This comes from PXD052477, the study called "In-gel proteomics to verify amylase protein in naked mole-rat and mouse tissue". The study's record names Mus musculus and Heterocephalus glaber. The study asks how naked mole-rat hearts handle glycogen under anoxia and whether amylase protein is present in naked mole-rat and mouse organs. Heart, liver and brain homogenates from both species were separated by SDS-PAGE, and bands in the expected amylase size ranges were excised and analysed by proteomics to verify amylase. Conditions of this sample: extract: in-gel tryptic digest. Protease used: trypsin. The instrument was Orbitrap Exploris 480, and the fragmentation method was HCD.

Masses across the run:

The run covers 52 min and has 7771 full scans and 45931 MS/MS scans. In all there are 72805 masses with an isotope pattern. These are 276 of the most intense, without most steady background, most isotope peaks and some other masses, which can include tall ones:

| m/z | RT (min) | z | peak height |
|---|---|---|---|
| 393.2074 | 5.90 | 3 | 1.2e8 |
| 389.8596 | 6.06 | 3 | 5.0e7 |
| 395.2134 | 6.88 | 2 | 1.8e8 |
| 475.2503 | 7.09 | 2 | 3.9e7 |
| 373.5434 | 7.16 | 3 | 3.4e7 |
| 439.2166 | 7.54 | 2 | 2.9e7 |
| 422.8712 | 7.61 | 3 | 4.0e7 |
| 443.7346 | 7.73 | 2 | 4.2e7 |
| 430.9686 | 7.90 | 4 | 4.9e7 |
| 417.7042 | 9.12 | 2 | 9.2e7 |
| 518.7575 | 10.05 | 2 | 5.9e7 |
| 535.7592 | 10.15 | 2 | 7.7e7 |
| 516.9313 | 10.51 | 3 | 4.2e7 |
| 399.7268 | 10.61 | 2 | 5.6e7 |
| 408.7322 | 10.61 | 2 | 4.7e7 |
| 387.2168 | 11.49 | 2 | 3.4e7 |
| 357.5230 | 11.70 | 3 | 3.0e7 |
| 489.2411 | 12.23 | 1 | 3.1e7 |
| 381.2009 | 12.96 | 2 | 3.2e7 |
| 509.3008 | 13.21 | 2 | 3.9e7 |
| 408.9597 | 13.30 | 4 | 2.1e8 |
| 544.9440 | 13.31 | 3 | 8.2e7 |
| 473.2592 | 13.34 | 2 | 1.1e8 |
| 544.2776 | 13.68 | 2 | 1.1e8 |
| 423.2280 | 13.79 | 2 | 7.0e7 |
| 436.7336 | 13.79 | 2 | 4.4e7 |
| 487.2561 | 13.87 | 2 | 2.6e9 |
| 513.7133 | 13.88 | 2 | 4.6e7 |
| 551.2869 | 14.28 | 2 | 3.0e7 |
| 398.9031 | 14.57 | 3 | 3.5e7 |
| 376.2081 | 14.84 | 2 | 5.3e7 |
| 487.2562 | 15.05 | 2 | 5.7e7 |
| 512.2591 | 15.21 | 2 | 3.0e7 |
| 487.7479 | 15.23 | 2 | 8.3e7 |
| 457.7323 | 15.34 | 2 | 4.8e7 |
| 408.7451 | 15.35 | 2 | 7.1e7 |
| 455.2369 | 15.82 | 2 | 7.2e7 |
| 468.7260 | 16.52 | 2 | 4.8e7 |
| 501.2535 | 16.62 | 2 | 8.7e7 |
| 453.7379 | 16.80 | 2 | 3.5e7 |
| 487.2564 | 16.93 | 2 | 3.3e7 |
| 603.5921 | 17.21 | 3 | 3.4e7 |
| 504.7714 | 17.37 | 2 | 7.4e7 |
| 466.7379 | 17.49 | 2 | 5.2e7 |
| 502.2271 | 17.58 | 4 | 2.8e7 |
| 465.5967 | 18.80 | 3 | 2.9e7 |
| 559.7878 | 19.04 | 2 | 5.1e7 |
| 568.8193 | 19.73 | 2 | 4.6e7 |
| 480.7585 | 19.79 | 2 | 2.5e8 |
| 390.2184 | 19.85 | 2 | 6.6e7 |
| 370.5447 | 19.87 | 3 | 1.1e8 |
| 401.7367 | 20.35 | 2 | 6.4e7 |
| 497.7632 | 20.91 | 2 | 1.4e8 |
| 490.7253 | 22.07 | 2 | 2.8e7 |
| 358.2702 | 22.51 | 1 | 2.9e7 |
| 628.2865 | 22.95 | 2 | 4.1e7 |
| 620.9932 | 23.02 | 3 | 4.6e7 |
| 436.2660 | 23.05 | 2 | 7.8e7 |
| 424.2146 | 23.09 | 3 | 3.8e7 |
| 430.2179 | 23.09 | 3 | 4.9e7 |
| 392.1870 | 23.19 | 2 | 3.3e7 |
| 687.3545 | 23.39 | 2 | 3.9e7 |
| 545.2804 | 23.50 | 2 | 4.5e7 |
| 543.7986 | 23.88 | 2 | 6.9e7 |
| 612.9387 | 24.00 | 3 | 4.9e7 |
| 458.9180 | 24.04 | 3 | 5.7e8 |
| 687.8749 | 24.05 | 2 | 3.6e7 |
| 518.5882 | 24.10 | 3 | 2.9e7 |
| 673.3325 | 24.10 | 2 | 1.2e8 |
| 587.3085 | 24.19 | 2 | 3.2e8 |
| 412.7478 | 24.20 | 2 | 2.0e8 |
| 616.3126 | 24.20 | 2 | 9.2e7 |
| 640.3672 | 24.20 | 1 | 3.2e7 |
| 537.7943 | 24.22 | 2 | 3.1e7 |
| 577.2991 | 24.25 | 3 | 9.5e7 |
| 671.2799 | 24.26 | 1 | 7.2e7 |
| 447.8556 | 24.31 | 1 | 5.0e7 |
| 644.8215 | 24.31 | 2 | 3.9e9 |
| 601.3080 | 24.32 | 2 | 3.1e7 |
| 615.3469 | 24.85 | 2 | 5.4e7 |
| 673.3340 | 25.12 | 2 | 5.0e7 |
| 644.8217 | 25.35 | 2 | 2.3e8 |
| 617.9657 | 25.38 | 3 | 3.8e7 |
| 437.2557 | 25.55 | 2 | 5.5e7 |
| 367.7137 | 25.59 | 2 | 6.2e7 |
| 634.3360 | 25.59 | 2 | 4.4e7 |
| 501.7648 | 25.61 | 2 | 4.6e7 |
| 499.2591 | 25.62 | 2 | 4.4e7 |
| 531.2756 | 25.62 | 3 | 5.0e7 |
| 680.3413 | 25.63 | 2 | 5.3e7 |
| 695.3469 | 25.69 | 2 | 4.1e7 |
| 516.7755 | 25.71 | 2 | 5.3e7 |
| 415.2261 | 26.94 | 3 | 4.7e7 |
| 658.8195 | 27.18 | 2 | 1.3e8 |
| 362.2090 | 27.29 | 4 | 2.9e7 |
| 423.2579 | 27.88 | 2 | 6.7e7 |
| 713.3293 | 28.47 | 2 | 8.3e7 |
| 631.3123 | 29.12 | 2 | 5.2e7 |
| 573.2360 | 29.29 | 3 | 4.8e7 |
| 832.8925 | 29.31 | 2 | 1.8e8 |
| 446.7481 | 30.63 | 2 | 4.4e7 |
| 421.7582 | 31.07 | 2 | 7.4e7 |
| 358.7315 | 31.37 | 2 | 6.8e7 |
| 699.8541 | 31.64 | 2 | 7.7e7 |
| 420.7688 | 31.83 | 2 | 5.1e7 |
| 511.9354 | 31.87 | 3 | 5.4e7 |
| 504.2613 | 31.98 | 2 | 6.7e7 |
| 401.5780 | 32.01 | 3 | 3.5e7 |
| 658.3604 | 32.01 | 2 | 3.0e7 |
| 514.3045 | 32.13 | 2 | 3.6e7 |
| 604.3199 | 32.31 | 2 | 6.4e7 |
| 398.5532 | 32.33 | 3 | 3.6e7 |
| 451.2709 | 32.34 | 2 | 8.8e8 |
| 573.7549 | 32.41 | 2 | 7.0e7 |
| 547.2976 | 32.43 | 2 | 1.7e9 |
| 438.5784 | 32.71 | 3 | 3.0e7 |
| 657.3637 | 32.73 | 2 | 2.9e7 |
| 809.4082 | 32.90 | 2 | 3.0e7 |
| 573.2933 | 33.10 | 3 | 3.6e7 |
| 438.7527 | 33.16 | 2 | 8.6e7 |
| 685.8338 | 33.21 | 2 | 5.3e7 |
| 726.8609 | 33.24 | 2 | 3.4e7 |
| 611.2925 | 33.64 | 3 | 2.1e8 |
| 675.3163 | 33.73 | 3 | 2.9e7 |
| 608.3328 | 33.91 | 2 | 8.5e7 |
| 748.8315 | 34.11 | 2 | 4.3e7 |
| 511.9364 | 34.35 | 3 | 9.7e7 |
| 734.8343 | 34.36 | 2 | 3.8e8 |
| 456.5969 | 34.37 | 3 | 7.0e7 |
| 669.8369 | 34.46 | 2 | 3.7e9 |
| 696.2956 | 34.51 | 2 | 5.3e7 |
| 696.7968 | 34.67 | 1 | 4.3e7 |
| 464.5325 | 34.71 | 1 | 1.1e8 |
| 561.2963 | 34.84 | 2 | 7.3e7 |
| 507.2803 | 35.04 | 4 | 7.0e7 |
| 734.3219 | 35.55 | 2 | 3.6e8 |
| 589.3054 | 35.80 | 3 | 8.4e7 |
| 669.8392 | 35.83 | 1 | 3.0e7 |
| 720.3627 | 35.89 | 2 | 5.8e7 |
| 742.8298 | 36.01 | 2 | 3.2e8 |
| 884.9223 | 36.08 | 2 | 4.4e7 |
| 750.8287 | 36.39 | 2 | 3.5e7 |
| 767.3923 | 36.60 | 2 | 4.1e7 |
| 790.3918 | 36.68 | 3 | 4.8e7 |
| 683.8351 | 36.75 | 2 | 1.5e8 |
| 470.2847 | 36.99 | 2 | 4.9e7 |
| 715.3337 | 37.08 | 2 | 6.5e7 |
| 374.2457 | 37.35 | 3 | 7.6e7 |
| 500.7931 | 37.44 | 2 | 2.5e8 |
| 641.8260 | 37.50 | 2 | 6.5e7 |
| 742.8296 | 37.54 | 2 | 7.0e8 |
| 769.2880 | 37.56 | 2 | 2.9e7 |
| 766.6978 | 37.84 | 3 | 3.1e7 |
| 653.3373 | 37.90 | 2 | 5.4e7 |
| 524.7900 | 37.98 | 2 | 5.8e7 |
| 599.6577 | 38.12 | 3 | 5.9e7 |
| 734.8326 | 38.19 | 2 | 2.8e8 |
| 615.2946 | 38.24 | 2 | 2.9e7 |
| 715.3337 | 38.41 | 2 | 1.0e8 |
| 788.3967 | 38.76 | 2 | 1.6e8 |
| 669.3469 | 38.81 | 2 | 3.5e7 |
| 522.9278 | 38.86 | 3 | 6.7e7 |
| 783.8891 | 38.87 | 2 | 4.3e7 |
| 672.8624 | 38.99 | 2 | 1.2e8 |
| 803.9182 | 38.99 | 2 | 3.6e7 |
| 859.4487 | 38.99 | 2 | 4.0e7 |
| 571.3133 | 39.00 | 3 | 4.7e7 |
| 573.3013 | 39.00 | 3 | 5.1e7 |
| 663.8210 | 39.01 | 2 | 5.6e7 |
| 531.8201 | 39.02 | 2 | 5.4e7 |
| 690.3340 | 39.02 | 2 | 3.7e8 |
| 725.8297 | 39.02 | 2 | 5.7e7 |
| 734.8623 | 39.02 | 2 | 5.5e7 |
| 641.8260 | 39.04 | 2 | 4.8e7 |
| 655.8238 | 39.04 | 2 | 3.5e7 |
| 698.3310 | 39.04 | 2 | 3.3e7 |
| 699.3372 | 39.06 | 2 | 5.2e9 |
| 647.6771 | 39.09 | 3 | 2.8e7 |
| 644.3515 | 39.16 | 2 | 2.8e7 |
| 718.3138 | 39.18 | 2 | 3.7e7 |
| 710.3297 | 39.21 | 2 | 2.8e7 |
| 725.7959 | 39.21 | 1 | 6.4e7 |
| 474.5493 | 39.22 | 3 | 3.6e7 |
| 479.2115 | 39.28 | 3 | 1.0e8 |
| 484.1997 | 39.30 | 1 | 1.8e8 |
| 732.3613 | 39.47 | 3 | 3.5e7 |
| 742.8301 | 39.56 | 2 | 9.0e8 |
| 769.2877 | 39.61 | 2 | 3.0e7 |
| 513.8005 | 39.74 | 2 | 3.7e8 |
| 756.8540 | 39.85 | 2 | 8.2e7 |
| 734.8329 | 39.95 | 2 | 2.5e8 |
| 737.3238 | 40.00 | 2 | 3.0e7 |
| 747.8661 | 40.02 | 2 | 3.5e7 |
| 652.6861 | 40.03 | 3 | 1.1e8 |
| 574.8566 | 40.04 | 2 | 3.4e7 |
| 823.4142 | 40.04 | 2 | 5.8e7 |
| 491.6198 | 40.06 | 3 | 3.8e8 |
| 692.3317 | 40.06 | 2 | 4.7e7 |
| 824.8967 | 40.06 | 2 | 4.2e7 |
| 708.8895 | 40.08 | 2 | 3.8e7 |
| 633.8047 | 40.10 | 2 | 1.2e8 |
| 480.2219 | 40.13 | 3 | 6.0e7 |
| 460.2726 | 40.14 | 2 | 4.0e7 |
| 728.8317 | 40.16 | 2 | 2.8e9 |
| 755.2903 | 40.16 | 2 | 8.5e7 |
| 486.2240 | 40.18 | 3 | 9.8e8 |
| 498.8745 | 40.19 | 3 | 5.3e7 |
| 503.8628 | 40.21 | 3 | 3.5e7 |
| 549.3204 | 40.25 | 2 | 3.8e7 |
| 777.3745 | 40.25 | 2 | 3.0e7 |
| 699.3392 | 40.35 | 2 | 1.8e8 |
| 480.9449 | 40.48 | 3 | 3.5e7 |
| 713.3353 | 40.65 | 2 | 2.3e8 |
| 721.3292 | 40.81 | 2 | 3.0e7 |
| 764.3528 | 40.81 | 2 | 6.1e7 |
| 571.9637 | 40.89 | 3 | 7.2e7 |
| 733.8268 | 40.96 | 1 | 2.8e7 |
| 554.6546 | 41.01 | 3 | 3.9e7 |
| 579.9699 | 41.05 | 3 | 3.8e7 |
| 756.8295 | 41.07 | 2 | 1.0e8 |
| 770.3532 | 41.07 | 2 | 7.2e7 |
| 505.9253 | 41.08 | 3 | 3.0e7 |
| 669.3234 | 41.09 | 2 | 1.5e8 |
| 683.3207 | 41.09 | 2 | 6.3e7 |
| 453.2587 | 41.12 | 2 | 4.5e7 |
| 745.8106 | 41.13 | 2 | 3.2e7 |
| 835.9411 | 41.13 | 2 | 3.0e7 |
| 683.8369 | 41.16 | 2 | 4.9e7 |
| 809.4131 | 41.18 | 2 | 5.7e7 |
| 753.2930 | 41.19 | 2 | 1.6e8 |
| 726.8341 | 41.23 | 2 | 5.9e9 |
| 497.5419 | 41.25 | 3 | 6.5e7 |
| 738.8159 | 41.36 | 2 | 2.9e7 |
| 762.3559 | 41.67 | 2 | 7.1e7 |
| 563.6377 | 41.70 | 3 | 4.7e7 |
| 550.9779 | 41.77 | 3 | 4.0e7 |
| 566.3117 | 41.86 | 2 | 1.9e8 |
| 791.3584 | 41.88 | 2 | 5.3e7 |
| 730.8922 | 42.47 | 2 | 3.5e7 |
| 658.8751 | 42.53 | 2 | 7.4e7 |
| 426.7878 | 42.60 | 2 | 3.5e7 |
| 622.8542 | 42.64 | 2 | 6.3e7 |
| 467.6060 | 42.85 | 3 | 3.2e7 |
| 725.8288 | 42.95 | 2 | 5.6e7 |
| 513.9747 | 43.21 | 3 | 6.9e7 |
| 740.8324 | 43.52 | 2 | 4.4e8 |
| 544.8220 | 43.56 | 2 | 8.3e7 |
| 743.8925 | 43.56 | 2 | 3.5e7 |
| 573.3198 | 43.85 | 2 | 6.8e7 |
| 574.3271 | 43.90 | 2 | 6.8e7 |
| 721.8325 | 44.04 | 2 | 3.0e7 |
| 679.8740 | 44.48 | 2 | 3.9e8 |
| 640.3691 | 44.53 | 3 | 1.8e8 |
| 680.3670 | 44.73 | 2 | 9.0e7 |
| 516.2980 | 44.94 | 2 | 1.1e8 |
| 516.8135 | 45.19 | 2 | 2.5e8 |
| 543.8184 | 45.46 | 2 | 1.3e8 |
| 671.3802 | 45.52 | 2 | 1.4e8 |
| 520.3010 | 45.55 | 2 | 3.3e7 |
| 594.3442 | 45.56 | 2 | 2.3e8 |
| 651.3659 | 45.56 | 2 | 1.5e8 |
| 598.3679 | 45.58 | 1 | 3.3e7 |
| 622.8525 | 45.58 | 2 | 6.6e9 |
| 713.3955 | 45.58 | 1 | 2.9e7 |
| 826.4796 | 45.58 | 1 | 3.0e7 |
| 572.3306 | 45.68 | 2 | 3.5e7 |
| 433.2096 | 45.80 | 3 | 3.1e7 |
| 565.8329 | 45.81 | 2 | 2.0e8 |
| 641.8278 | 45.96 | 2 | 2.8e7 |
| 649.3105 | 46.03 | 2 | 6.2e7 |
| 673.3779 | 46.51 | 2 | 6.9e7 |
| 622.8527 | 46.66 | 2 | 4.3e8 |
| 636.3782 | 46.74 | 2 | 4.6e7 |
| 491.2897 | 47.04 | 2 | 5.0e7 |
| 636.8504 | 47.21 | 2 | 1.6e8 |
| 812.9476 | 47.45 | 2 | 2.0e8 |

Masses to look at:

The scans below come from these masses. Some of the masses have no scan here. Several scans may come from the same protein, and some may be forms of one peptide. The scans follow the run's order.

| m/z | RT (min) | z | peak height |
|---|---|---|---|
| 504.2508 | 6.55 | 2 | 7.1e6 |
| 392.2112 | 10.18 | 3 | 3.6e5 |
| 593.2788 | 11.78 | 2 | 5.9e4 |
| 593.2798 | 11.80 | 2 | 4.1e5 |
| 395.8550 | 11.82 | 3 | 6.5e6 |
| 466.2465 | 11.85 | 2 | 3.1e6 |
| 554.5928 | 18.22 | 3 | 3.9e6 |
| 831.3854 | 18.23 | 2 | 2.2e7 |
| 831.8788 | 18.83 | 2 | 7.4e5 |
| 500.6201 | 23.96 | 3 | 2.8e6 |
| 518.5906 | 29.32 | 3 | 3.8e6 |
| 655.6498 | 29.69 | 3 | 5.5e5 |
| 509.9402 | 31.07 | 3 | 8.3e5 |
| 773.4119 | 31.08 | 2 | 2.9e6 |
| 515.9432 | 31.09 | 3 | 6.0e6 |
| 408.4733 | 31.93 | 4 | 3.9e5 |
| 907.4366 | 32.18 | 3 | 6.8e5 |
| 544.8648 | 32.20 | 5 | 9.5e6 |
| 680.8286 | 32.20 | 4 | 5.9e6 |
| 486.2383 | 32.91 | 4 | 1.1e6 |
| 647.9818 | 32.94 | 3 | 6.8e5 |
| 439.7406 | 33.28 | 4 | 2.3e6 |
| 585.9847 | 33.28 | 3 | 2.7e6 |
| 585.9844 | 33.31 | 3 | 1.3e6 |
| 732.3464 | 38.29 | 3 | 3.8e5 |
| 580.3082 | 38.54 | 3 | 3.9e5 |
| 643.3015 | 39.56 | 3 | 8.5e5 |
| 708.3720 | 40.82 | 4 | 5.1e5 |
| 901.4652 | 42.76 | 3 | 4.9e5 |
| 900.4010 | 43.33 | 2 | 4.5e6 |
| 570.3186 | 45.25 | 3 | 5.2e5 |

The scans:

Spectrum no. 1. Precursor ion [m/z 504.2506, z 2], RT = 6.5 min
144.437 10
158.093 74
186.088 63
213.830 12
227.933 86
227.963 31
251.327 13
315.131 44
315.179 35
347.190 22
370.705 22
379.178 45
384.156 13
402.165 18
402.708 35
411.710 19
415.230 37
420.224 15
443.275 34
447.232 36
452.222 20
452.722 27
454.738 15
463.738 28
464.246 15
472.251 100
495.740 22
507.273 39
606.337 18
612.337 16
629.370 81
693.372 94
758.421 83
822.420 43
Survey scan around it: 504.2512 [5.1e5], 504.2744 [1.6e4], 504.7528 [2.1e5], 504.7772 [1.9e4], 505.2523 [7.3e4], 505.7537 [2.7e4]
Annotation:
- 158.093: a2
- 186.088: b2
- 315.131: b3
- 315.179: y3-64
- 347.190: y6^2+
- 379.178: y3
- 384.156: b4-18
- 402.165: b4
- 402.708: y7-18^2+
- 411.710: y7^2+
- 415.230: y8-64^2+
- 443.275: y4-64
- 447.232: y8^2+
- 472.251: prec-64^2+
- 495.740: prec-17^2+
- 507.273: y4
- 606.337: y5
- 629.370: y6-64
- 693.372: y6
- 758.421: y7-64
- 822.420: y7
Call: NAESVKGM(+15.99)R
Certainty: 0.99
Could also be: none
Protein: Myosin-6 (GW7_06150, G5ASL9, Heterocephalus glaber) (or a close relative)

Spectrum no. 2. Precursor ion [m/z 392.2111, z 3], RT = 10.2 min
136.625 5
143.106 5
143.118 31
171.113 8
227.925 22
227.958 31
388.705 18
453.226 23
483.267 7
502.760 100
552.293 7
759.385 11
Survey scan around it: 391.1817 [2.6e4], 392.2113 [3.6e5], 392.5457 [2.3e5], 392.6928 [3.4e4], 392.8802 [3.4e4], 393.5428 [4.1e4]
Annotation:
- 143.118: a2
- 171.113: b2
- 388.705: y6^2+
- 453.226: y7^2+
- 502.760: y8^2+
- 552.293: y9^2+
Call: AVVEQTERSR
Certainty: 0.90
Could also be: none
Protein: Myosin-6 (GW7_06150, G5ASL9, Heterocephalus glaber) (or a close relative)

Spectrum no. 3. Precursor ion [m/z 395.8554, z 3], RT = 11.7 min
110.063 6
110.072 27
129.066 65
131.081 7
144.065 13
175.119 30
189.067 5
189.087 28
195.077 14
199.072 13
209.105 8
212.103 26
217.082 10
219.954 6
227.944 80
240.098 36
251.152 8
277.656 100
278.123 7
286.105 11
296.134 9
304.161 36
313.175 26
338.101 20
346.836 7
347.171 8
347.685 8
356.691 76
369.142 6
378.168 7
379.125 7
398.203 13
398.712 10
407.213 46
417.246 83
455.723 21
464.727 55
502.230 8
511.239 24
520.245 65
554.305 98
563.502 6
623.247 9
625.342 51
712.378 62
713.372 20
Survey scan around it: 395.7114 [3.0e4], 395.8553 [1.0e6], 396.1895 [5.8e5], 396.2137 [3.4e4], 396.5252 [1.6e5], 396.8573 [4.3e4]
Annotation:
- 110.072: imm. H
- 175.119: y1
- 189.087: int. TS
- 199.072: int. DT-18
- 209.105: int. AH
- 217.082: int. DT
- 240.098: b2-18
- 251.152: int. HL
- 277.656: y4^2+
- 278.123: int. SAH-18
- 296.134: int. SAH
- 304.161: y2
- 313.175: y5^2+
- 347.685: y6-18^2+
- 356.691: y6^2+
- 407.213: y7^2+
- 417.246: y3
- 455.723: y8-18^2+
- 464.727: y8^2+
- 520.245: y9-17^2+
- 554.305: y4
- 625.342: y5
- 712.378: y6
Call: EQDTSAHLER
Certainty: 0.99
Could also be: none
Protein: Myosin-6 (GW7_06150, G5ASL9, Heterocephalus glaber) (or a close relative)

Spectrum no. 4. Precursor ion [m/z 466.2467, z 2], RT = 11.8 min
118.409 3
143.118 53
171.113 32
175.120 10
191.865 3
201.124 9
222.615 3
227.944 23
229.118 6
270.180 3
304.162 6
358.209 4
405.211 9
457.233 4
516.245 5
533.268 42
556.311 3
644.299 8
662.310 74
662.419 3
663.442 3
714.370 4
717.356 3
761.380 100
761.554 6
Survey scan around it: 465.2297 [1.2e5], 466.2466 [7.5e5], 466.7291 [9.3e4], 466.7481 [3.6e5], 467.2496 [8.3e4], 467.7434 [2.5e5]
Annotation:
- 143.118: a2
- 171.113: b2
- 175.120: y1
- 201.124: int. VE-28
- 229.118: int. VE
- 270.180: b3
- 304.162: y2
- 405.211: y3
- 516.245: y4-17
- 533.268: y4
- 644.299: y5-18
- 662.310: y5
- 761.380: y6
Call: AVVEQTER
Certainty: 0.99
Could also be: none
Protein: Myosin-6 (GW7_06150, G5ASL9, Heterocephalus glaber) (or a close relative)

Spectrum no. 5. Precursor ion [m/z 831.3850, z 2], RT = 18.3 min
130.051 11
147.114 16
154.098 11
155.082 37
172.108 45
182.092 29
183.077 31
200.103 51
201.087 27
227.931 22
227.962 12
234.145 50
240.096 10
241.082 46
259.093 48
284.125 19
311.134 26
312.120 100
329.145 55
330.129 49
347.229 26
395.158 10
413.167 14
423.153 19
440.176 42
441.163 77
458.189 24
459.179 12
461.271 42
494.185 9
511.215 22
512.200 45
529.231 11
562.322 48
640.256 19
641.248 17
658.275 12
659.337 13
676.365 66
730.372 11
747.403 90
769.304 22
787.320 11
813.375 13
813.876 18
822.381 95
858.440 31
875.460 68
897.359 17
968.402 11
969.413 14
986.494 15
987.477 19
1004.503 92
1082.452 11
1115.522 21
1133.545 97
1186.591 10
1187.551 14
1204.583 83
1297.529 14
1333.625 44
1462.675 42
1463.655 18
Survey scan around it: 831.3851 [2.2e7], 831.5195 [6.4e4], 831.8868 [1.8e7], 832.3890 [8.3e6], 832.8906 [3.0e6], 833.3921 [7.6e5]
Annotation:
- 147.114: y1
- 172.108: a2
- 182.092: b2-18
- 183.077: b2-17
- 200.103: b2
- 201.087: int. AE
- 234.145: y2
- 241.082: int. EE-18
- 259.093: int. EE
- 311.134: b3-18
- 312.120: b3-17
- 329.145: b3
- 330.129: int. AEE
- 347.229: y3
- 440.176: b4-18
- 441.163: b4-17
- 458.189: b4
- 461.271: y4
- 511.215: b5-18
- 512.200: b5-17
- 529.231: b5
- 562.322: y5
- 640.256: b6-18
- 641.248: b6-17
- 658.275: b6
- 659.337: y6-17
- 676.365: y6
- 730.372: y7-17
- 747.403: y7
- 769.304: b7-18
- 787.320: b7
- 822.381: prec-18^2+
- 858.440: y8-17
- 875.460: y8
- 897.359: b8-18
- 968.402: b9-18
- 986.494: y9-18
- 987.477: y9-17
- 1004.503: y9
- 1082.452: b10-18
- 1133.545: y10
- 1187.551: y11-17
- 1204.583: y11
- 1297.529: b12-18
- 1333.625: y12
- 1462.675: y13
Call: QAEEAEEQANTNLSK
Certainty: 0.99
Could also be: none
Protein: Myosin-6 (GW7_06150, G5ASL9, Heterocephalus glaber) (or a close relative)

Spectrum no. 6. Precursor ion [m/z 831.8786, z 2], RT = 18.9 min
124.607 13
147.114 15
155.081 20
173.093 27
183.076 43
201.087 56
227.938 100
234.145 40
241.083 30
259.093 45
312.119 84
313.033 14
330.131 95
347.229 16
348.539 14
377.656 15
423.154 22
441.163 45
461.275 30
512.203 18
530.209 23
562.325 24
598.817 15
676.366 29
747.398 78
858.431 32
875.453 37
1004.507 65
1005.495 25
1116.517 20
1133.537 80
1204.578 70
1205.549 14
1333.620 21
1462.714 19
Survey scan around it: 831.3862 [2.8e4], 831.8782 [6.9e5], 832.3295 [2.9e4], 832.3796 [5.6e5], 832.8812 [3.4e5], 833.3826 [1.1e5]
Relative to scan 5, this peptide measures about 0.99 Da heavier. The peaks in common include scan 5's y5, y6, y7, y8, y9, y10, y11 and y12. Moved by the same mass: scan 5's b2 to 201.087, b3 to 330.131, b5 to 530.209.
Annotation:
- 147.114: y1
- 173.093: a2
- 183.076: b2-18
- 201.087: b2
- 234.145: y2
- 241.083: int. EE-18
- 259.093: int. EE
- 312.119: b3-18
- 330.131: b3
- 347.229: y3
- 441.163: b4-18
- 461.275: y4
- 512.203: b5-18
- 530.209: b5
- 562.325: y5
- 676.366: y6
- 747.398: y7
- 858.431: y8-17
- 875.453: y8
- 1004.507: y9
- 1116.517: y10-17
- 1133.537: y10
- 1204.578: y11
- 1333.620: y12
Call: Q(+0.98)AEEAEEQANTNLSK
Certainty: 0.99
Could also be: none
Protein: Myosin-6 (GW7_06150, G5ASL9, Heterocephalus glaber) (or a close relative)

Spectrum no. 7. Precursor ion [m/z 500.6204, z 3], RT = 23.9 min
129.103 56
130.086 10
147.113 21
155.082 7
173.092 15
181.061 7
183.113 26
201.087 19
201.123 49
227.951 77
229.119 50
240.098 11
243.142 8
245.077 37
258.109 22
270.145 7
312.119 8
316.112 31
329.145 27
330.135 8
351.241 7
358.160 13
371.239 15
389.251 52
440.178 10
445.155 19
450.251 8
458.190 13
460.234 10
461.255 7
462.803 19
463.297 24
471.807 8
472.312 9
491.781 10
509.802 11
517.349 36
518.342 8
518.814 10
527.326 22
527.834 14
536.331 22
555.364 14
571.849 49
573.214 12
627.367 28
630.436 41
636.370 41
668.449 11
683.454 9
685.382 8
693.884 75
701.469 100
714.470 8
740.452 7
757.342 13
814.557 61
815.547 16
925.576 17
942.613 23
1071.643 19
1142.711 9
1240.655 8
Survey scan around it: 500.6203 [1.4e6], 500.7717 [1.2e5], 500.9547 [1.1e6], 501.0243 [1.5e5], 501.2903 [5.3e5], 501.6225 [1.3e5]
Annotation:
- 129.103: y1-18
- 130.086: y1-17
- 147.113: y1
- 173.092: int. EA-28
- 201.087: int. EA
- 201.123: a2
- 229.119: b2
- 240.098: int. EQ-18
- 245.077: int. DE
- 258.109: int. EQ
- 316.112: int. DEA
- 329.145: int. AEQ
- 351.241: y7^2+
- 358.160: b3
- 371.239: y4-18
- 389.251: y4
- 445.155: int. DEAE
- 458.190: int. EAEQ
- 463.297: y9-17^2+
- 471.807: y9^2+
- 472.312: y9^2+ iso1
- 517.349: y5
- 527.326: y10-18^2+
- 536.331: y10^2+
- 571.849: y11^2+
- 627.367: y12-18^2+
- 630.436: y6
- 636.370: y12^2+
- 685.382: y13-17^2+
- 693.884: y13^2+
- 701.469: y7
- 814.557: y8
- 925.576: y9-17
- 942.613: y9
- 1071.643: y10
- 1142.711: y11
Call: LDEAEQLALKGGKK
Certainty: 0.50
Could also be: LDEAEQIALKGGKK (confidence 0.50)
The sequence fits with Ile and with Leu.
Protein: Myosin-6 (GW7_06150, G5ASL9, Heterocephalus glaber) (or a close relative)

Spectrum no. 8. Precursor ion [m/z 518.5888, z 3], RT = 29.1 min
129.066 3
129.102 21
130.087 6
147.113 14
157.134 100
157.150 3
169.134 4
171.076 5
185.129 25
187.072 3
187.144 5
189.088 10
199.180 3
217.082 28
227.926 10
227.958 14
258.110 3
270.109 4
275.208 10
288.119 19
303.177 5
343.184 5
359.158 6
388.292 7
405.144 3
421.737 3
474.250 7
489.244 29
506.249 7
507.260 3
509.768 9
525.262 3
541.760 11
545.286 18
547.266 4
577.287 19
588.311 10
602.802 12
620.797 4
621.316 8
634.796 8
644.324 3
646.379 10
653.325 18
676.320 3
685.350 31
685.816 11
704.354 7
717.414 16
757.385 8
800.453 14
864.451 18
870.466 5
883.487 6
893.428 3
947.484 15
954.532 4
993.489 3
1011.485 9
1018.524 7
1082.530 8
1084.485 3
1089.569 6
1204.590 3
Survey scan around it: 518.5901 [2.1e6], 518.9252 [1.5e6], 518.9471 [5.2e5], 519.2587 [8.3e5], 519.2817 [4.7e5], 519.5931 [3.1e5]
Annotation:
- 129.102: y1-18
- 130.087: y1-17
- 147.113: y1
- 157.134: a2
- 185.129: b2
- 187.072: int. DA
- 189.088: int. TD-28
- 217.082: int. TD
- 258.110: int. DAA
- 270.109: int. TDA-18
- 275.208: y2
- 288.119: int. TDA
- 359.158: int. TDAA
- 388.292: y3
- 405.144: int. DAAM(+15.99)
- 474.250: y8-64^2+
- 506.249: y8^2+
- 509.768: y9-64^2+
- 525.262: b6-18
- 541.760: y9^2+
- 545.286: y10-64^2+
- 577.287: y10^2+
- 602.802: y11-64^2+
- 634.796: y11^2+
- 646.379: y5
- 676.320: y12-18^2+
- 717.414: y6
- 800.453: y7-64
- 864.451: y7
- 947.484: y8-64
- 1011.485: y8
- 1018.524: y9-64
- 1082.530: y9
- 1089.569: y10-64
- 1204.590: y11-64
Call: AITDAAM(+15.99)M(+15.99)AEELKK
Certainty: 0.99
Could also be: none
Protein: Myosin-6 (GW7_06150, G5ASL9, Heterocephalus glaber) (or a close relative)

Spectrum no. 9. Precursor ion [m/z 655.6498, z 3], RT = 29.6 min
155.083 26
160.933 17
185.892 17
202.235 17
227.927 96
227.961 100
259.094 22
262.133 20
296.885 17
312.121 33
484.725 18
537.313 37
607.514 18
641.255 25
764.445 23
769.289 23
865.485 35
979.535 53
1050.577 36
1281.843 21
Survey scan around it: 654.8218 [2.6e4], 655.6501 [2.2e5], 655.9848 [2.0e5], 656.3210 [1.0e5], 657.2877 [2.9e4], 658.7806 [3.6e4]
Compared with scan 5, the neutral mass is about 303.17 Da heavier. Moved by the same mass: scan 5's y2 to 537.313 (y4 here), y4 to 764.445 (y6 here), y5 to 865.485 (y7 here), y6 to 979.535 (y8 here), y7 to 1050.577 (y9 here).
Annotation:
- 312.121: b3-17
- 537.313: y4
- 764.445: y6
- 769.289: b7-18
- 865.485: y7
- 979.535: y8
- 1050.577: y9
Call: QAEEAEEQANTNLSKFR
Certainty: 0.90
Could also be: none
Protein: Myosin-6 (GW7_06150, G5ASL9, Heterocephalus glaber) (or a close relative)

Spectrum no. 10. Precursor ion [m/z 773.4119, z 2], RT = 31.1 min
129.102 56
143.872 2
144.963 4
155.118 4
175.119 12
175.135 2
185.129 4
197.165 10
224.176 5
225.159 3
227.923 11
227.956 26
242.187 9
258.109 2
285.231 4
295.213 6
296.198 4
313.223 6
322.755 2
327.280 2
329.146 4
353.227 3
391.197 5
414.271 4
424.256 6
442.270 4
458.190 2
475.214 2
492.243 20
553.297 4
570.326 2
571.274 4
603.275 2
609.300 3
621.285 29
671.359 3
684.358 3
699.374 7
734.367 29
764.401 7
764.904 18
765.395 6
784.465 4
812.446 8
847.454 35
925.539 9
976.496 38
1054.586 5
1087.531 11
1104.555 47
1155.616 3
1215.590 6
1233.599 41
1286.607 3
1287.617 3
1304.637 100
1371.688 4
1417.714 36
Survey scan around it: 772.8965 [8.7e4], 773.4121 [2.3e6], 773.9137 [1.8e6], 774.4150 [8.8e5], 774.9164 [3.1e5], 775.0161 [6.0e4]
Annotation:
- 175.119: y1
- 185.129: int. LA
- 224.176: b2-18
- 225.159: b2-17
- 242.187: b2
- 258.109: int. EQ
- 285.231: a3
- 295.213: b3-18
- 296.198: b3-17
- 313.223: b3
- 329.146: int. AEQ
- 391.197: y3
- 414.271: a4
- 424.256: b4-18
- 442.270: b4
- 458.190: int. AEQE
- 475.214: y4-17
- 492.243: y4
- 553.297: b5-17
- 570.326: b5
- 603.275: y5-18
- 621.285: y5
- 699.374: b6
- 734.367: y6
- 764.401: prec-18^2+
- 764.904: prec-17^2+
- 812.446: b7
- 847.454: y7
- 925.539: b8
- 976.496: y8
- 1054.586: b9
- 1087.531: y9-17
- 1104.555: y9
- 1155.616: b10
- 1215.590: y10-18
- 1233.599: y10
- 1286.607: y11-18
- 1287.617: y11-17
- 1304.637: y11
- 1371.688: b12
- 1417.714: y12
Call: KLAEQELIETSER
Certainty: 0.99
Could also be: none
Protein: Myosin-6 (GW7_06150, G5ASL9, Heterocephalus glaber) (or a close relative)

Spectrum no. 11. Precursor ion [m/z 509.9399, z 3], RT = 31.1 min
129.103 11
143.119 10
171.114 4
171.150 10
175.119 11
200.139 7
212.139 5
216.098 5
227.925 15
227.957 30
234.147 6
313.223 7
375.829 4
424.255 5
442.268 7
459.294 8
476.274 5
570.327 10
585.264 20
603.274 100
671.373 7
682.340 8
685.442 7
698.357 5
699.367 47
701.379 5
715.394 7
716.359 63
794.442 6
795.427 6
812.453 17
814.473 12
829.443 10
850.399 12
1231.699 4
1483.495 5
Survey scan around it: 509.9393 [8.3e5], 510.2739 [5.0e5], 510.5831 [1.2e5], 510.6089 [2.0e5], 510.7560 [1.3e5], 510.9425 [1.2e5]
Annotation:
- 175.119: y1
- 313.223: b3
- 424.255: b4-18
- 442.268: b4
- 570.327: b5
- 585.264: y5-18
- 603.274: y5
- 671.373: a6
- 682.340: b6-17
- 699.367: b6
- 716.359: y6
- 794.442: b7-18
- 795.427: b7-17
- 812.453: b7
- 829.443: y7
Call: KLAEQELIET(-18.01)SER
Certainty: 0.40
Could also be: KLAEQELIETS(-18.01)ER (confidence 0.20); KLAEQELIETSE(-18.01)R (confidence 0.15); KLAEQELIE(-18.01)TSER (confidence 0.15)
The fragments leave the site open.
Protein: Myosin-6 (GW7_06150, G5ASL9, Heterocephalus glaber) (or a close relative)

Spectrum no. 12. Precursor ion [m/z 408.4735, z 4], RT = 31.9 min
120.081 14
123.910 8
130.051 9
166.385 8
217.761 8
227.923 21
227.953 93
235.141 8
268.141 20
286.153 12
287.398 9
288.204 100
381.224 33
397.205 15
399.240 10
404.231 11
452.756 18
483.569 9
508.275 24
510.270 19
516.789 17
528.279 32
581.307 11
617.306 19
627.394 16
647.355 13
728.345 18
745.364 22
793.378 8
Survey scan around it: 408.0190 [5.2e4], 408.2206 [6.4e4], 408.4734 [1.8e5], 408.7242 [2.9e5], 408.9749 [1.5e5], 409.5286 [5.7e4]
Annotation:
- 120.081: imm. F
- 268.141: b2-18
- 286.153: b2
- 288.204: y2
- 381.224: b3-18
- 399.240: b3
- 452.756: y7^2+
- 508.275: y8-17^2+
- 510.270: b4-18
- 516.789: y8^2+
- 528.279: b4
- 581.307: b5-18
- 647.355: y5
Call: ERLEAQTRPFDIR
Certainty: 0.99
Could also be: none
Protein: Myosin-6 (GW7_06150, G5ASL9, Heterocephalus glaber)

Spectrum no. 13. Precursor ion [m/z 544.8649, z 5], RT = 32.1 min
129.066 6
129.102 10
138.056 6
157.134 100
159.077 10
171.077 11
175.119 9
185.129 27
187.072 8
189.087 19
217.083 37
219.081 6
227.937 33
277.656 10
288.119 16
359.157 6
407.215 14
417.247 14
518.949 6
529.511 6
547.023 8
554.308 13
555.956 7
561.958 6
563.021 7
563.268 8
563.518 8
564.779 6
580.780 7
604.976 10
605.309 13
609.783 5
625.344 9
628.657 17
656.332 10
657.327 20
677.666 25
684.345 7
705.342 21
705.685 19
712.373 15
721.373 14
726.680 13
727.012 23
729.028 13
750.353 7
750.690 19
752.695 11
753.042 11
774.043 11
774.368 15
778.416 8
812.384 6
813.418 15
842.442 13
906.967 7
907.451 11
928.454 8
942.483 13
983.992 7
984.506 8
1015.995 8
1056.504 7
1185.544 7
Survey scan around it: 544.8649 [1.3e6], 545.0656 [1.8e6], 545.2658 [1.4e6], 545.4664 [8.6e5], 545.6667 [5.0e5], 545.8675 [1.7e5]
Compared with scan 3, this peptide measures about 1534.74 Da heavier. Shared peaks include that scan's y1, y3, y4, y4^2+, y5, y6 and y7^2+.
Annotation:
- 157.134: a2
- 159.077: int. SA
- 171.077: int. TS-18
- 175.119: y1
- 185.129: b2
- 187.072: int. DA
- 189.087: int. TS
- 217.083: int. TD
- 219.081: int. AM(+15.99)
- 277.656: y4^2+
- 288.119: int. TDA
- 359.157: int. TDAA
- 407.215: y7^2+
- 417.247: y3
- 518.949: y13^3+
- 554.308: y4
- 561.958: y14^3+
- 604.976: y15^3+
- 605.309: y15^3+ iso1
- 625.344: y5
- 628.657: y16^3+
- 657.327: y11^2+
- 677.666: y17^3+
- 712.373: y6
- 721.373: y12^2+
- 726.680: y18^3+
- 727.012: y18^3+ iso1
- 750.353: y19^3+
- 750.690: y19^3+ iso1
- 774.043: y20^3+
- 812.384: y21^3+
- 813.418: y7
- 842.442: y14^2+
- 906.967: y15^2+
- 928.454: y8
- 942.483: y16^2+
- 983.992: y17-64^2+
- 1015.995: y17^2+
- 1056.504: y9
- 1185.544: y10
Call: AITDAAM(+15.99)M(+15.99)AEELKKEQDTSAHLER
Certainty: 0.99
Could also be: none
Protein: Myosin-6 (GW7_06150, G5ASL9, Heterocephalus glaber) (or a close relative)

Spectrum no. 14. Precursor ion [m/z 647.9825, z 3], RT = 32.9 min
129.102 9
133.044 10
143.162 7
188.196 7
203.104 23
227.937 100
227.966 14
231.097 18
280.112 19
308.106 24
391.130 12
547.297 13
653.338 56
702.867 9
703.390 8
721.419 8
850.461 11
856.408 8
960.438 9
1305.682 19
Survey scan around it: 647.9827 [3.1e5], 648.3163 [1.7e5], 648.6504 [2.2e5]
Annotation:
- 129.102: y1-18
- 133.044: imm. C(cam)
- 203.104: a2
- 231.097: b2
- 280.112: int. C(+57.02)F-28
- 308.106: int. C(+57.02)F
- 391.130: b3
- 547.297: y9^2+
- 653.338: y11^2+
- 702.867: y12^2+
- 721.419: y6
- 850.461: y7
- 856.408: y14^2+
- 1305.682: y11
Call: TEC(+57.02)FVPDDKEEFVKAK
Certainty: 0.90
Could also be: none
Protein: Myosin-6 (GW7_06150, G5ASL9, Heterocephalus glaber)

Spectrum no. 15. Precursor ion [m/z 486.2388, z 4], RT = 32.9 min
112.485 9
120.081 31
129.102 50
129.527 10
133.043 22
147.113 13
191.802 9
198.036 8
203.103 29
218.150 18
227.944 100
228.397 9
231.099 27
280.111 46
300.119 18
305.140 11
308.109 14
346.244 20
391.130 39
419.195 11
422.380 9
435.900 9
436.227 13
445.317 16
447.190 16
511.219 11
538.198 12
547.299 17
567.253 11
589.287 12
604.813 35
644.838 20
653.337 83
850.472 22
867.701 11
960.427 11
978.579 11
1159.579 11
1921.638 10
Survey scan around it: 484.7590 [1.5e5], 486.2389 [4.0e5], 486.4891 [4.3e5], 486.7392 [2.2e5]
Same neutral mass as scan 14, in a different charge state and at about the same time. Recurring here: scan 14's b2, b3, y7, y9^2+ and y11^2+.
Annotation:
- 120.081: imm. F
- 129.102: y1-18
- 133.043: imm. C(cam)
- 147.113: y1
- 203.103: a2
- 218.150: y2
- 231.099: b2
- 280.111: int. C(+57.02)F-28
- 308.109: int. C(+57.02)F
- 346.244: y3
- 391.130: b3
- 435.900: y11^3+
- 445.317: y4
- 538.198: b4
- 547.299: y9^2+
- 604.813: y10^2+
- 653.337: y11^2+
- 850.472: y7
- 978.579: y8
Call: TEC(+57.02)FVPDDKEEFVKAK
Certainty: 0.99
Could also be: none
Protein: Myosin-6 (GW7_06150, G5ASL9, Heterocephalus glaber)

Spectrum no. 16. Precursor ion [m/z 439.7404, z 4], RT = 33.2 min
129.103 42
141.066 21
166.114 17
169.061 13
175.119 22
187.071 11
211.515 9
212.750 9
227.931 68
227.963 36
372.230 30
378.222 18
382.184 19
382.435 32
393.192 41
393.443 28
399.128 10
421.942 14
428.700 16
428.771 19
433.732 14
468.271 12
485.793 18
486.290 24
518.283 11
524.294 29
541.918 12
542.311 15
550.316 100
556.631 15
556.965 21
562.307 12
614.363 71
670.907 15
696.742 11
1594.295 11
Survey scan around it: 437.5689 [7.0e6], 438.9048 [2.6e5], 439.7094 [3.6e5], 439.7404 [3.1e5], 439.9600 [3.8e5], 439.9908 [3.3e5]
Annotation:
- 166.114: y2^2+
- 169.061: b2-17
- 175.119: y1
- 372.230: y6^2+
- 428.771: y7^2+
- 485.793: y8^2+
- 524.294: y13^3+
- 542.311: y4-17
- 550.316: y9^2+
- 562.307: y14^3+
- 614.363: y10^2+
- 670.907: y11^2+
Call: ANDDLKENIAIVERR
Certainty: 0.99
Could also be: none
Protein: Myosin-6 (GW7_06150, G5ASL9, Heterocephalus glaber) (or a close relative)

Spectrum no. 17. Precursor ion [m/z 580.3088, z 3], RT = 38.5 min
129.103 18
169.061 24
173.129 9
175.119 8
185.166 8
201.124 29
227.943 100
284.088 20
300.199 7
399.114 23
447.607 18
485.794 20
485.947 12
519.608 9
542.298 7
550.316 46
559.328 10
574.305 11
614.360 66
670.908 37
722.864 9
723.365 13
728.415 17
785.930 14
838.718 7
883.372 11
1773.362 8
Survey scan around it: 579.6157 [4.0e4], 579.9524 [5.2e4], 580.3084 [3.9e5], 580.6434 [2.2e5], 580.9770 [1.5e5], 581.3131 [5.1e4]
Against scan 16, this peptide measures about 17.03 Da lighter. Recurring here: that scan's y1, y8^2+, y9^2+, y10^2+ and y11^2+.
Annotation:
- 169.061: b2
- 175.119: y1
- 284.088: b3
- 399.114: b4
- 485.794: y8^2+
- 485.947: y12^3+
- 542.298: y4-17
- 550.316: y9^2+
- 559.328: y4
- 574.305: prec-18^3+
- 614.360: y10^2+
- 670.908: y11^2+
- 728.415: y12^2+
- 785.930: y13^2+
- 883.372: b8
Call: AN(-17.03)DDLKENIAIVERR
Certainty: 0.75
Could also be: none
Protein: Myosin-6 (GW7_06150, G5ASL9, Heterocephalus glaber) (or a close relative), if the peptide is right

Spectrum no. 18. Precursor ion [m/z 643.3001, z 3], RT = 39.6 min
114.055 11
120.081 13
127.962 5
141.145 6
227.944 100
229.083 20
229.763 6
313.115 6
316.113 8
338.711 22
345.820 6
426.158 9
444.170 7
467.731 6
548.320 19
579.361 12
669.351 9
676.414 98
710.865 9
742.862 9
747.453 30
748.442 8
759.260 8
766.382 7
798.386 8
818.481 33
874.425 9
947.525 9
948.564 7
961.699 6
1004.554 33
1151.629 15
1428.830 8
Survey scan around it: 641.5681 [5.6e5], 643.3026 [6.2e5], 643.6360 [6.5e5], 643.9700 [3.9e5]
Annotation:
- 114.055: b1
- 120.081: imm. F
- 229.083: b2
- 316.113: b3
- 338.711: y5^2+
- 426.158: b4-18
- 444.170: b4
- 579.361: y4
- 669.351: y12^2+
- 676.414: y5
- 710.865: y13-64^2+
- 742.862: y13^2+
- 747.453: y6
- 759.260: b7-18
- 798.386: y14-17^2+
- 818.481: y7
- 947.525: y8
- 1004.554: y9
- 1151.629: y10
Call: (+42.01)-ADSQM(+15.99)ADFGEAAPYLRK
Certainty: 0.99
Could also be: none
Protein: Myosin-6 (GW7_06150, G5ASL9, Heterocephalus glaber)

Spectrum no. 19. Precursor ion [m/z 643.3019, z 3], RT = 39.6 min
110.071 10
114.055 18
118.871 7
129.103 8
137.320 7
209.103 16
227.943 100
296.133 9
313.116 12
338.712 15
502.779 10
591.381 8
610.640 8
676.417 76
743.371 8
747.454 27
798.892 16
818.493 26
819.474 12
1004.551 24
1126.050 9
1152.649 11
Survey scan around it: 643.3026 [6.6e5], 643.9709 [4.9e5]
The same precursor as scan 18 and at about the same time. The peaks in common include scan 18's b1, y5, y5^2+, y6, y7 and y9.
Annotation:
- 114.055: b1
- 129.103: y1-18
- 338.712: y5^2+
- 502.779: y9^2+
- 676.417: y5
- 747.454: y6
- 818.493: y7
- 1004.551: y9
Call: (+42.01)-ADSQM(+15.99)ADFGEAAPYLRK
Certainty: 0.90
Could also be: none
Protein: Myosin-6 (GW7_06150, G5ASL9, Heterocephalus glaber)

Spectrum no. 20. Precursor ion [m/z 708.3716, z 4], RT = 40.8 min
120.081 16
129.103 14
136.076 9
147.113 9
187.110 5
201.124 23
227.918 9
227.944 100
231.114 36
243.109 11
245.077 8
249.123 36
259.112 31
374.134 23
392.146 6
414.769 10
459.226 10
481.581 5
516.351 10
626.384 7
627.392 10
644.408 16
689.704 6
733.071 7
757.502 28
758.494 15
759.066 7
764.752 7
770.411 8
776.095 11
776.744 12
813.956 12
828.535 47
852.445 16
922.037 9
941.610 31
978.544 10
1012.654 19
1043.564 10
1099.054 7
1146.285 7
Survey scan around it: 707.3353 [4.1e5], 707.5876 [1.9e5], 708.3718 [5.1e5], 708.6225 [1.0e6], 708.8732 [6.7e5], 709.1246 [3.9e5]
Annotation:
- 120.081: imm. F
- 129.103: y1-18
- 147.113: y1
- 243.109: int. NQ
- 245.077: int. ED
- 249.123: a2
- 259.112: b2-18
- 374.134: b3-18
- 392.146: b3
- 414.769: y7^2+
- 516.351: y4
- 626.384: y11-18^2+
- 627.392: y5-17
- 644.408: y5
- 757.502: y6
- 776.095: y20^3+
- 813.956: y14^2+
- 828.535: y7
- 941.610: y8
- 978.544: y17^2+
- 1012.654: y9
Call: EFDINQQNSKIEDEQALALQLQKK
Certainty: 0.90
Could also be: none
Protein: Myosin-6 (GW7_06150, G5ASL9, Heterocephalus glaber)

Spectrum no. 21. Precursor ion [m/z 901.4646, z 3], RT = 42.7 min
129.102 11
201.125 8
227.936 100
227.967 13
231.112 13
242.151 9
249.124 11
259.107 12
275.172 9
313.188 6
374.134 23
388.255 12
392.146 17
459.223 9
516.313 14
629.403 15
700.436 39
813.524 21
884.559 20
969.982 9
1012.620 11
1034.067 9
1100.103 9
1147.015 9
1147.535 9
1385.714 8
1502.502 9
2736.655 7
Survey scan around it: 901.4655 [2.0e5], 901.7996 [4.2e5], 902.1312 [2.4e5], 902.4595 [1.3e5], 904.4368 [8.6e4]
Against scan 20, this peptide measures about 128.09 Da lighter. Recurring here: that scan's b3. Shifted by that mass: that scan's y4 to 388.255 (y3 here), y5 to 516.313 (y4 here), y6 to 629.403 (y5 here), y7 to 700.436 (y6 here), y8 to 813.524 (y7 here).
Annotation:
- 129.102: y1-18
- 242.151: int. LQ
- 249.124: a2
- 259.107: b2-18
- 275.172: y2
- 313.188: int. QAL
- 374.134: b3-18
- 388.255: y3
- 392.146: b3
- 516.313: y4
- 629.403: y5
- 700.436: y6
- 813.524: y7
- 884.559: y8
- 1012.620: y9
- 1385.714: y12
Call: EFDINQQNSKIEDEQALALQLQK
Certainty: 0.90
Could also be: none
Protein: Myosin-6 (GW7_06150, G5ASL9, Heterocephalus glaber)

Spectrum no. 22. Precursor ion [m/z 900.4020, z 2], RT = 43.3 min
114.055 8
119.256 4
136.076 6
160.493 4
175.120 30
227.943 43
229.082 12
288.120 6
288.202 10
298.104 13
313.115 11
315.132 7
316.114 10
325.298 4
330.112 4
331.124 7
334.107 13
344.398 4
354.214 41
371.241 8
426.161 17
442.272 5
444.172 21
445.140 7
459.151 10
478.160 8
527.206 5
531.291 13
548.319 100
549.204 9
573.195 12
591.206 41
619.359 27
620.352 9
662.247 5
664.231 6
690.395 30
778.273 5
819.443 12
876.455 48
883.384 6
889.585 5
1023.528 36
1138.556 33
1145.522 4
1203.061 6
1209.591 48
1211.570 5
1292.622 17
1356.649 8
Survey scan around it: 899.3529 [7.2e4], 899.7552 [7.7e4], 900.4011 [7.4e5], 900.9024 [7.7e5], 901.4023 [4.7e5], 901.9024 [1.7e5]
Relative to scan 18, the neutral mass is about 128.09 Da lighter. The peaks in common include that scan's b1, b2, b3 and b4. Moved by the same mass: scan 18's y5 to 548.319 (y4 here), y6 to 619.359 (y5 here), y7 to 690.395 (y6 here), y8 to 819.443 (y7 here), y9 to 876.455 (y8 here).
Annotation:
- 114.055: b1
- 136.076: imm. Y
- 175.120: y1
- 229.082: b2
- 288.120: a3
- 288.202: y2
- 298.104: b3-18
- 313.115: int. DSQ-18
- 316.114: b3
- 331.124: int. DSQ
- 334.107: int. M(+15.99)AD
- 426.161: b4-18
- 444.172: b4
- 478.160: int. DSQM(+15.99)
- 527.206: b5-64
- 531.291: y4-17
- 548.319: y4
- 573.195: b5-18
- 591.206: b5
- 619.359: y5
- 662.247: b6
- 690.395: y6
- 819.443: y7
- 876.455: y8
- 1023.528: y9
- 1138.556: y10
- 1209.591: y11
- 1292.622: y12-64
Call: (+42.01)-ADSQM(+15.99)ADFGEAAPYLR
Certainty: 0.99
Could also be: none
Protein: Myosin-6 (GW7_06150, G5ASL9, Heterocephalus glaber)

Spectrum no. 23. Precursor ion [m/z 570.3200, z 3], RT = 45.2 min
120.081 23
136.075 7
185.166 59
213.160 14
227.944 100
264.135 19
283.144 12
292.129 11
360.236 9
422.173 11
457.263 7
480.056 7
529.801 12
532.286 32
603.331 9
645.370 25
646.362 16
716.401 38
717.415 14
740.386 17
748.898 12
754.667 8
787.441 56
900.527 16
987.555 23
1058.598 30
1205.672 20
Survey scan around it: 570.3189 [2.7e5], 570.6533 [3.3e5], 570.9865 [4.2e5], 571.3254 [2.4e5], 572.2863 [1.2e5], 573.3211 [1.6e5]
Annotation:
- 120.081: imm. F
- 136.075: imm. Y
- 185.166: a2
- 213.160: b2
- 264.135: int. QY-28
- 292.129: int. QY
- 360.236: y3
- 529.801: y11^2+
- 532.286: y5
- 603.331: y12^2+
- 645.370: y6
- 716.401: y7
- 740.386: y14-17^2+
- 748.898: y14^2+
- 787.441: y8
- 900.527: y9
- 987.555: y10
- 1058.598: y11
- 1205.672: y12
Call: VIQYFASIAAIGDRGK
Certainty: 0.99
Could also be: none
Protein: Myosin-6 (GW7_06150, G5ASL9, Heterocephalus glaber)

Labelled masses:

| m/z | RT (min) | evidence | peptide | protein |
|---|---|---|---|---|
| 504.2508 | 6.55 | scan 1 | NAESVKGM(+15.99)R | Myosin-6 (G5ASL9) (or a close relative) |
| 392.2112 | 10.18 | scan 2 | AVVEQTERSR | Myosin-6 (G5ASL9) (or a close relative) |
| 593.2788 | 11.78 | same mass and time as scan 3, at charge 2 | EQDTSAHLER | Myosin-6 (G5ASL9) (or a close relative) |
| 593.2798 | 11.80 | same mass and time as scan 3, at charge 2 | EQDTSAHLER | Myosin-6 (G5ASL9) (or a close relative) |
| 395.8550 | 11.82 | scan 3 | EQDTSAHLER | Myosin-6 (G5ASL9) (or a close relative) |
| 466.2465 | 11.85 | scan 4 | AVVEQTER | Myosin-6 (G5ASL9) (or a close relative) |
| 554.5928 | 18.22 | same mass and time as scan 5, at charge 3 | QAEEAEEQANTNLSK | Myosin-6 (G5ASL9) (or a close relative) |
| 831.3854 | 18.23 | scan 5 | QAEEAEEQANTNLSK | Myosin-6 (G5ASL9) (or a close relative) |
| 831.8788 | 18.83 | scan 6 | Q(+0.98)AEEAEEQANTNLSK | Myosin-6 (G5ASL9) (or a close relative) |
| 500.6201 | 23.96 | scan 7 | LDEAEQLALKGGKK (I or L uncertain) | Myosin-6 (G5ASL9) (or a close relative) |
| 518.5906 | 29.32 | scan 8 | AITDAAM(+15.99)M(+15.99)AEELKK | Myosin-6 (G5ASL9) (or a close relative) |
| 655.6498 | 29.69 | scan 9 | QAEEAEEQANTNLSKFR | Myosin-6 (G5ASL9) (or a close relative) |
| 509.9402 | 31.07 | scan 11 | KLAEQELIET(-18.01)SER (site uncertain) | Myosin-6 (G5ASL9) (or a close relative) |
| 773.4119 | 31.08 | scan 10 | KLAEQELIETSER | Myosin-6 (G5ASL9) (or a close relative) |
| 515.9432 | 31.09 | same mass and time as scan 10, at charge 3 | KLAEQELIETSER | Myosin-6 (G5ASL9) (or a close relative) |
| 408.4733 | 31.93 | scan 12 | ERLEAQTRPFDIR | Myosin-6 (G5ASL9) |
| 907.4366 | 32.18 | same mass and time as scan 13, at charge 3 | AITDAAM(+15.99)M(+15.99)AEELKKEQDTSAHLER | Myosin-6 (G5ASL9) (or a close relative) |
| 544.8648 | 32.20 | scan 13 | AITDAAM(+15.99)M(+15.99)AEELKKEQDTSAHLER | Myosin-6 (G5ASL9) (or a close relative) |
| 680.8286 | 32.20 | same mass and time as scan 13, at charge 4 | AITDAAM(+15.99)M(+15.99)AEELKKEQDTSAHLER | Myosin-6 (G5ASL9) (or a close relative) |
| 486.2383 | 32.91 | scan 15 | TEC(+57.02)FVPDDKEEFVKAK | Myosin-6 (G5ASL9) |
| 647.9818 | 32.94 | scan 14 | TEC(+57.02)FVPDDKEEFVKAK | Myosin-6 (G5ASL9) |
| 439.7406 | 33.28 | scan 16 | ANDDLKENIAIVERR | Myosin-6 (G5ASL9) (or a close relative) |
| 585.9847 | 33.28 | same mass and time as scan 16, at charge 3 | ANDDLKENIAIVERR | Myosin-6 (G5ASL9) (or a close relative) |
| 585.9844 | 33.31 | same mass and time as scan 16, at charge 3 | ANDDLKENIAIVERR | Myosin-6 (G5ASL9) (or a close relative) |
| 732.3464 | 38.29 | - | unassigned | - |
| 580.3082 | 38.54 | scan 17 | AN(-17.03)DDLKENIAIVERR (uncertain) | Myosin-6 (G5ASL9) (or a close relative), if the peptide is right |
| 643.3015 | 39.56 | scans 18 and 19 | (+42.01)-ADSQM(+15.99)ADFGEAAPYLRK | Myosin-6 (G5ASL9) |
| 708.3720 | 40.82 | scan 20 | EFDINQQNSKIEDEQALALQLQKK | Myosin-6 (G5ASL9) |
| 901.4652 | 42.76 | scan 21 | EFDINQQNSKIEDEQALALQLQK | Myosin-6 (G5ASL9) |
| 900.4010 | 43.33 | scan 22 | (+42.01)-ADSQM(+15.99)ADFGEAAPYLR | Myosin-6 (G5ASL9) |
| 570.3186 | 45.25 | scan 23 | VIQYFASIAAIGDRGK | Myosin-6 (G5ASL9) |

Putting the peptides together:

- Scans 1, 2, 3, 4, 5, 6, 7, 8, 9, 10, 11, 12, 13, 14, 15, 16, 18, 19, 20, 21, 22 and 23: 18 peptides of Myosin-6 (GW7_06150, G5ASL9, Heterocephalus glaber). These scans cover residues 1919-1933, 1946-1968, 2014-2037, 2053-2066, 2089-2097, 2137-2153, 2194-2210, 2214-2242, 2427-2442 and 3265-3288 of its 4163 residues. 11 of the peptides could also come from a close relative. Scan 17 may belong here too.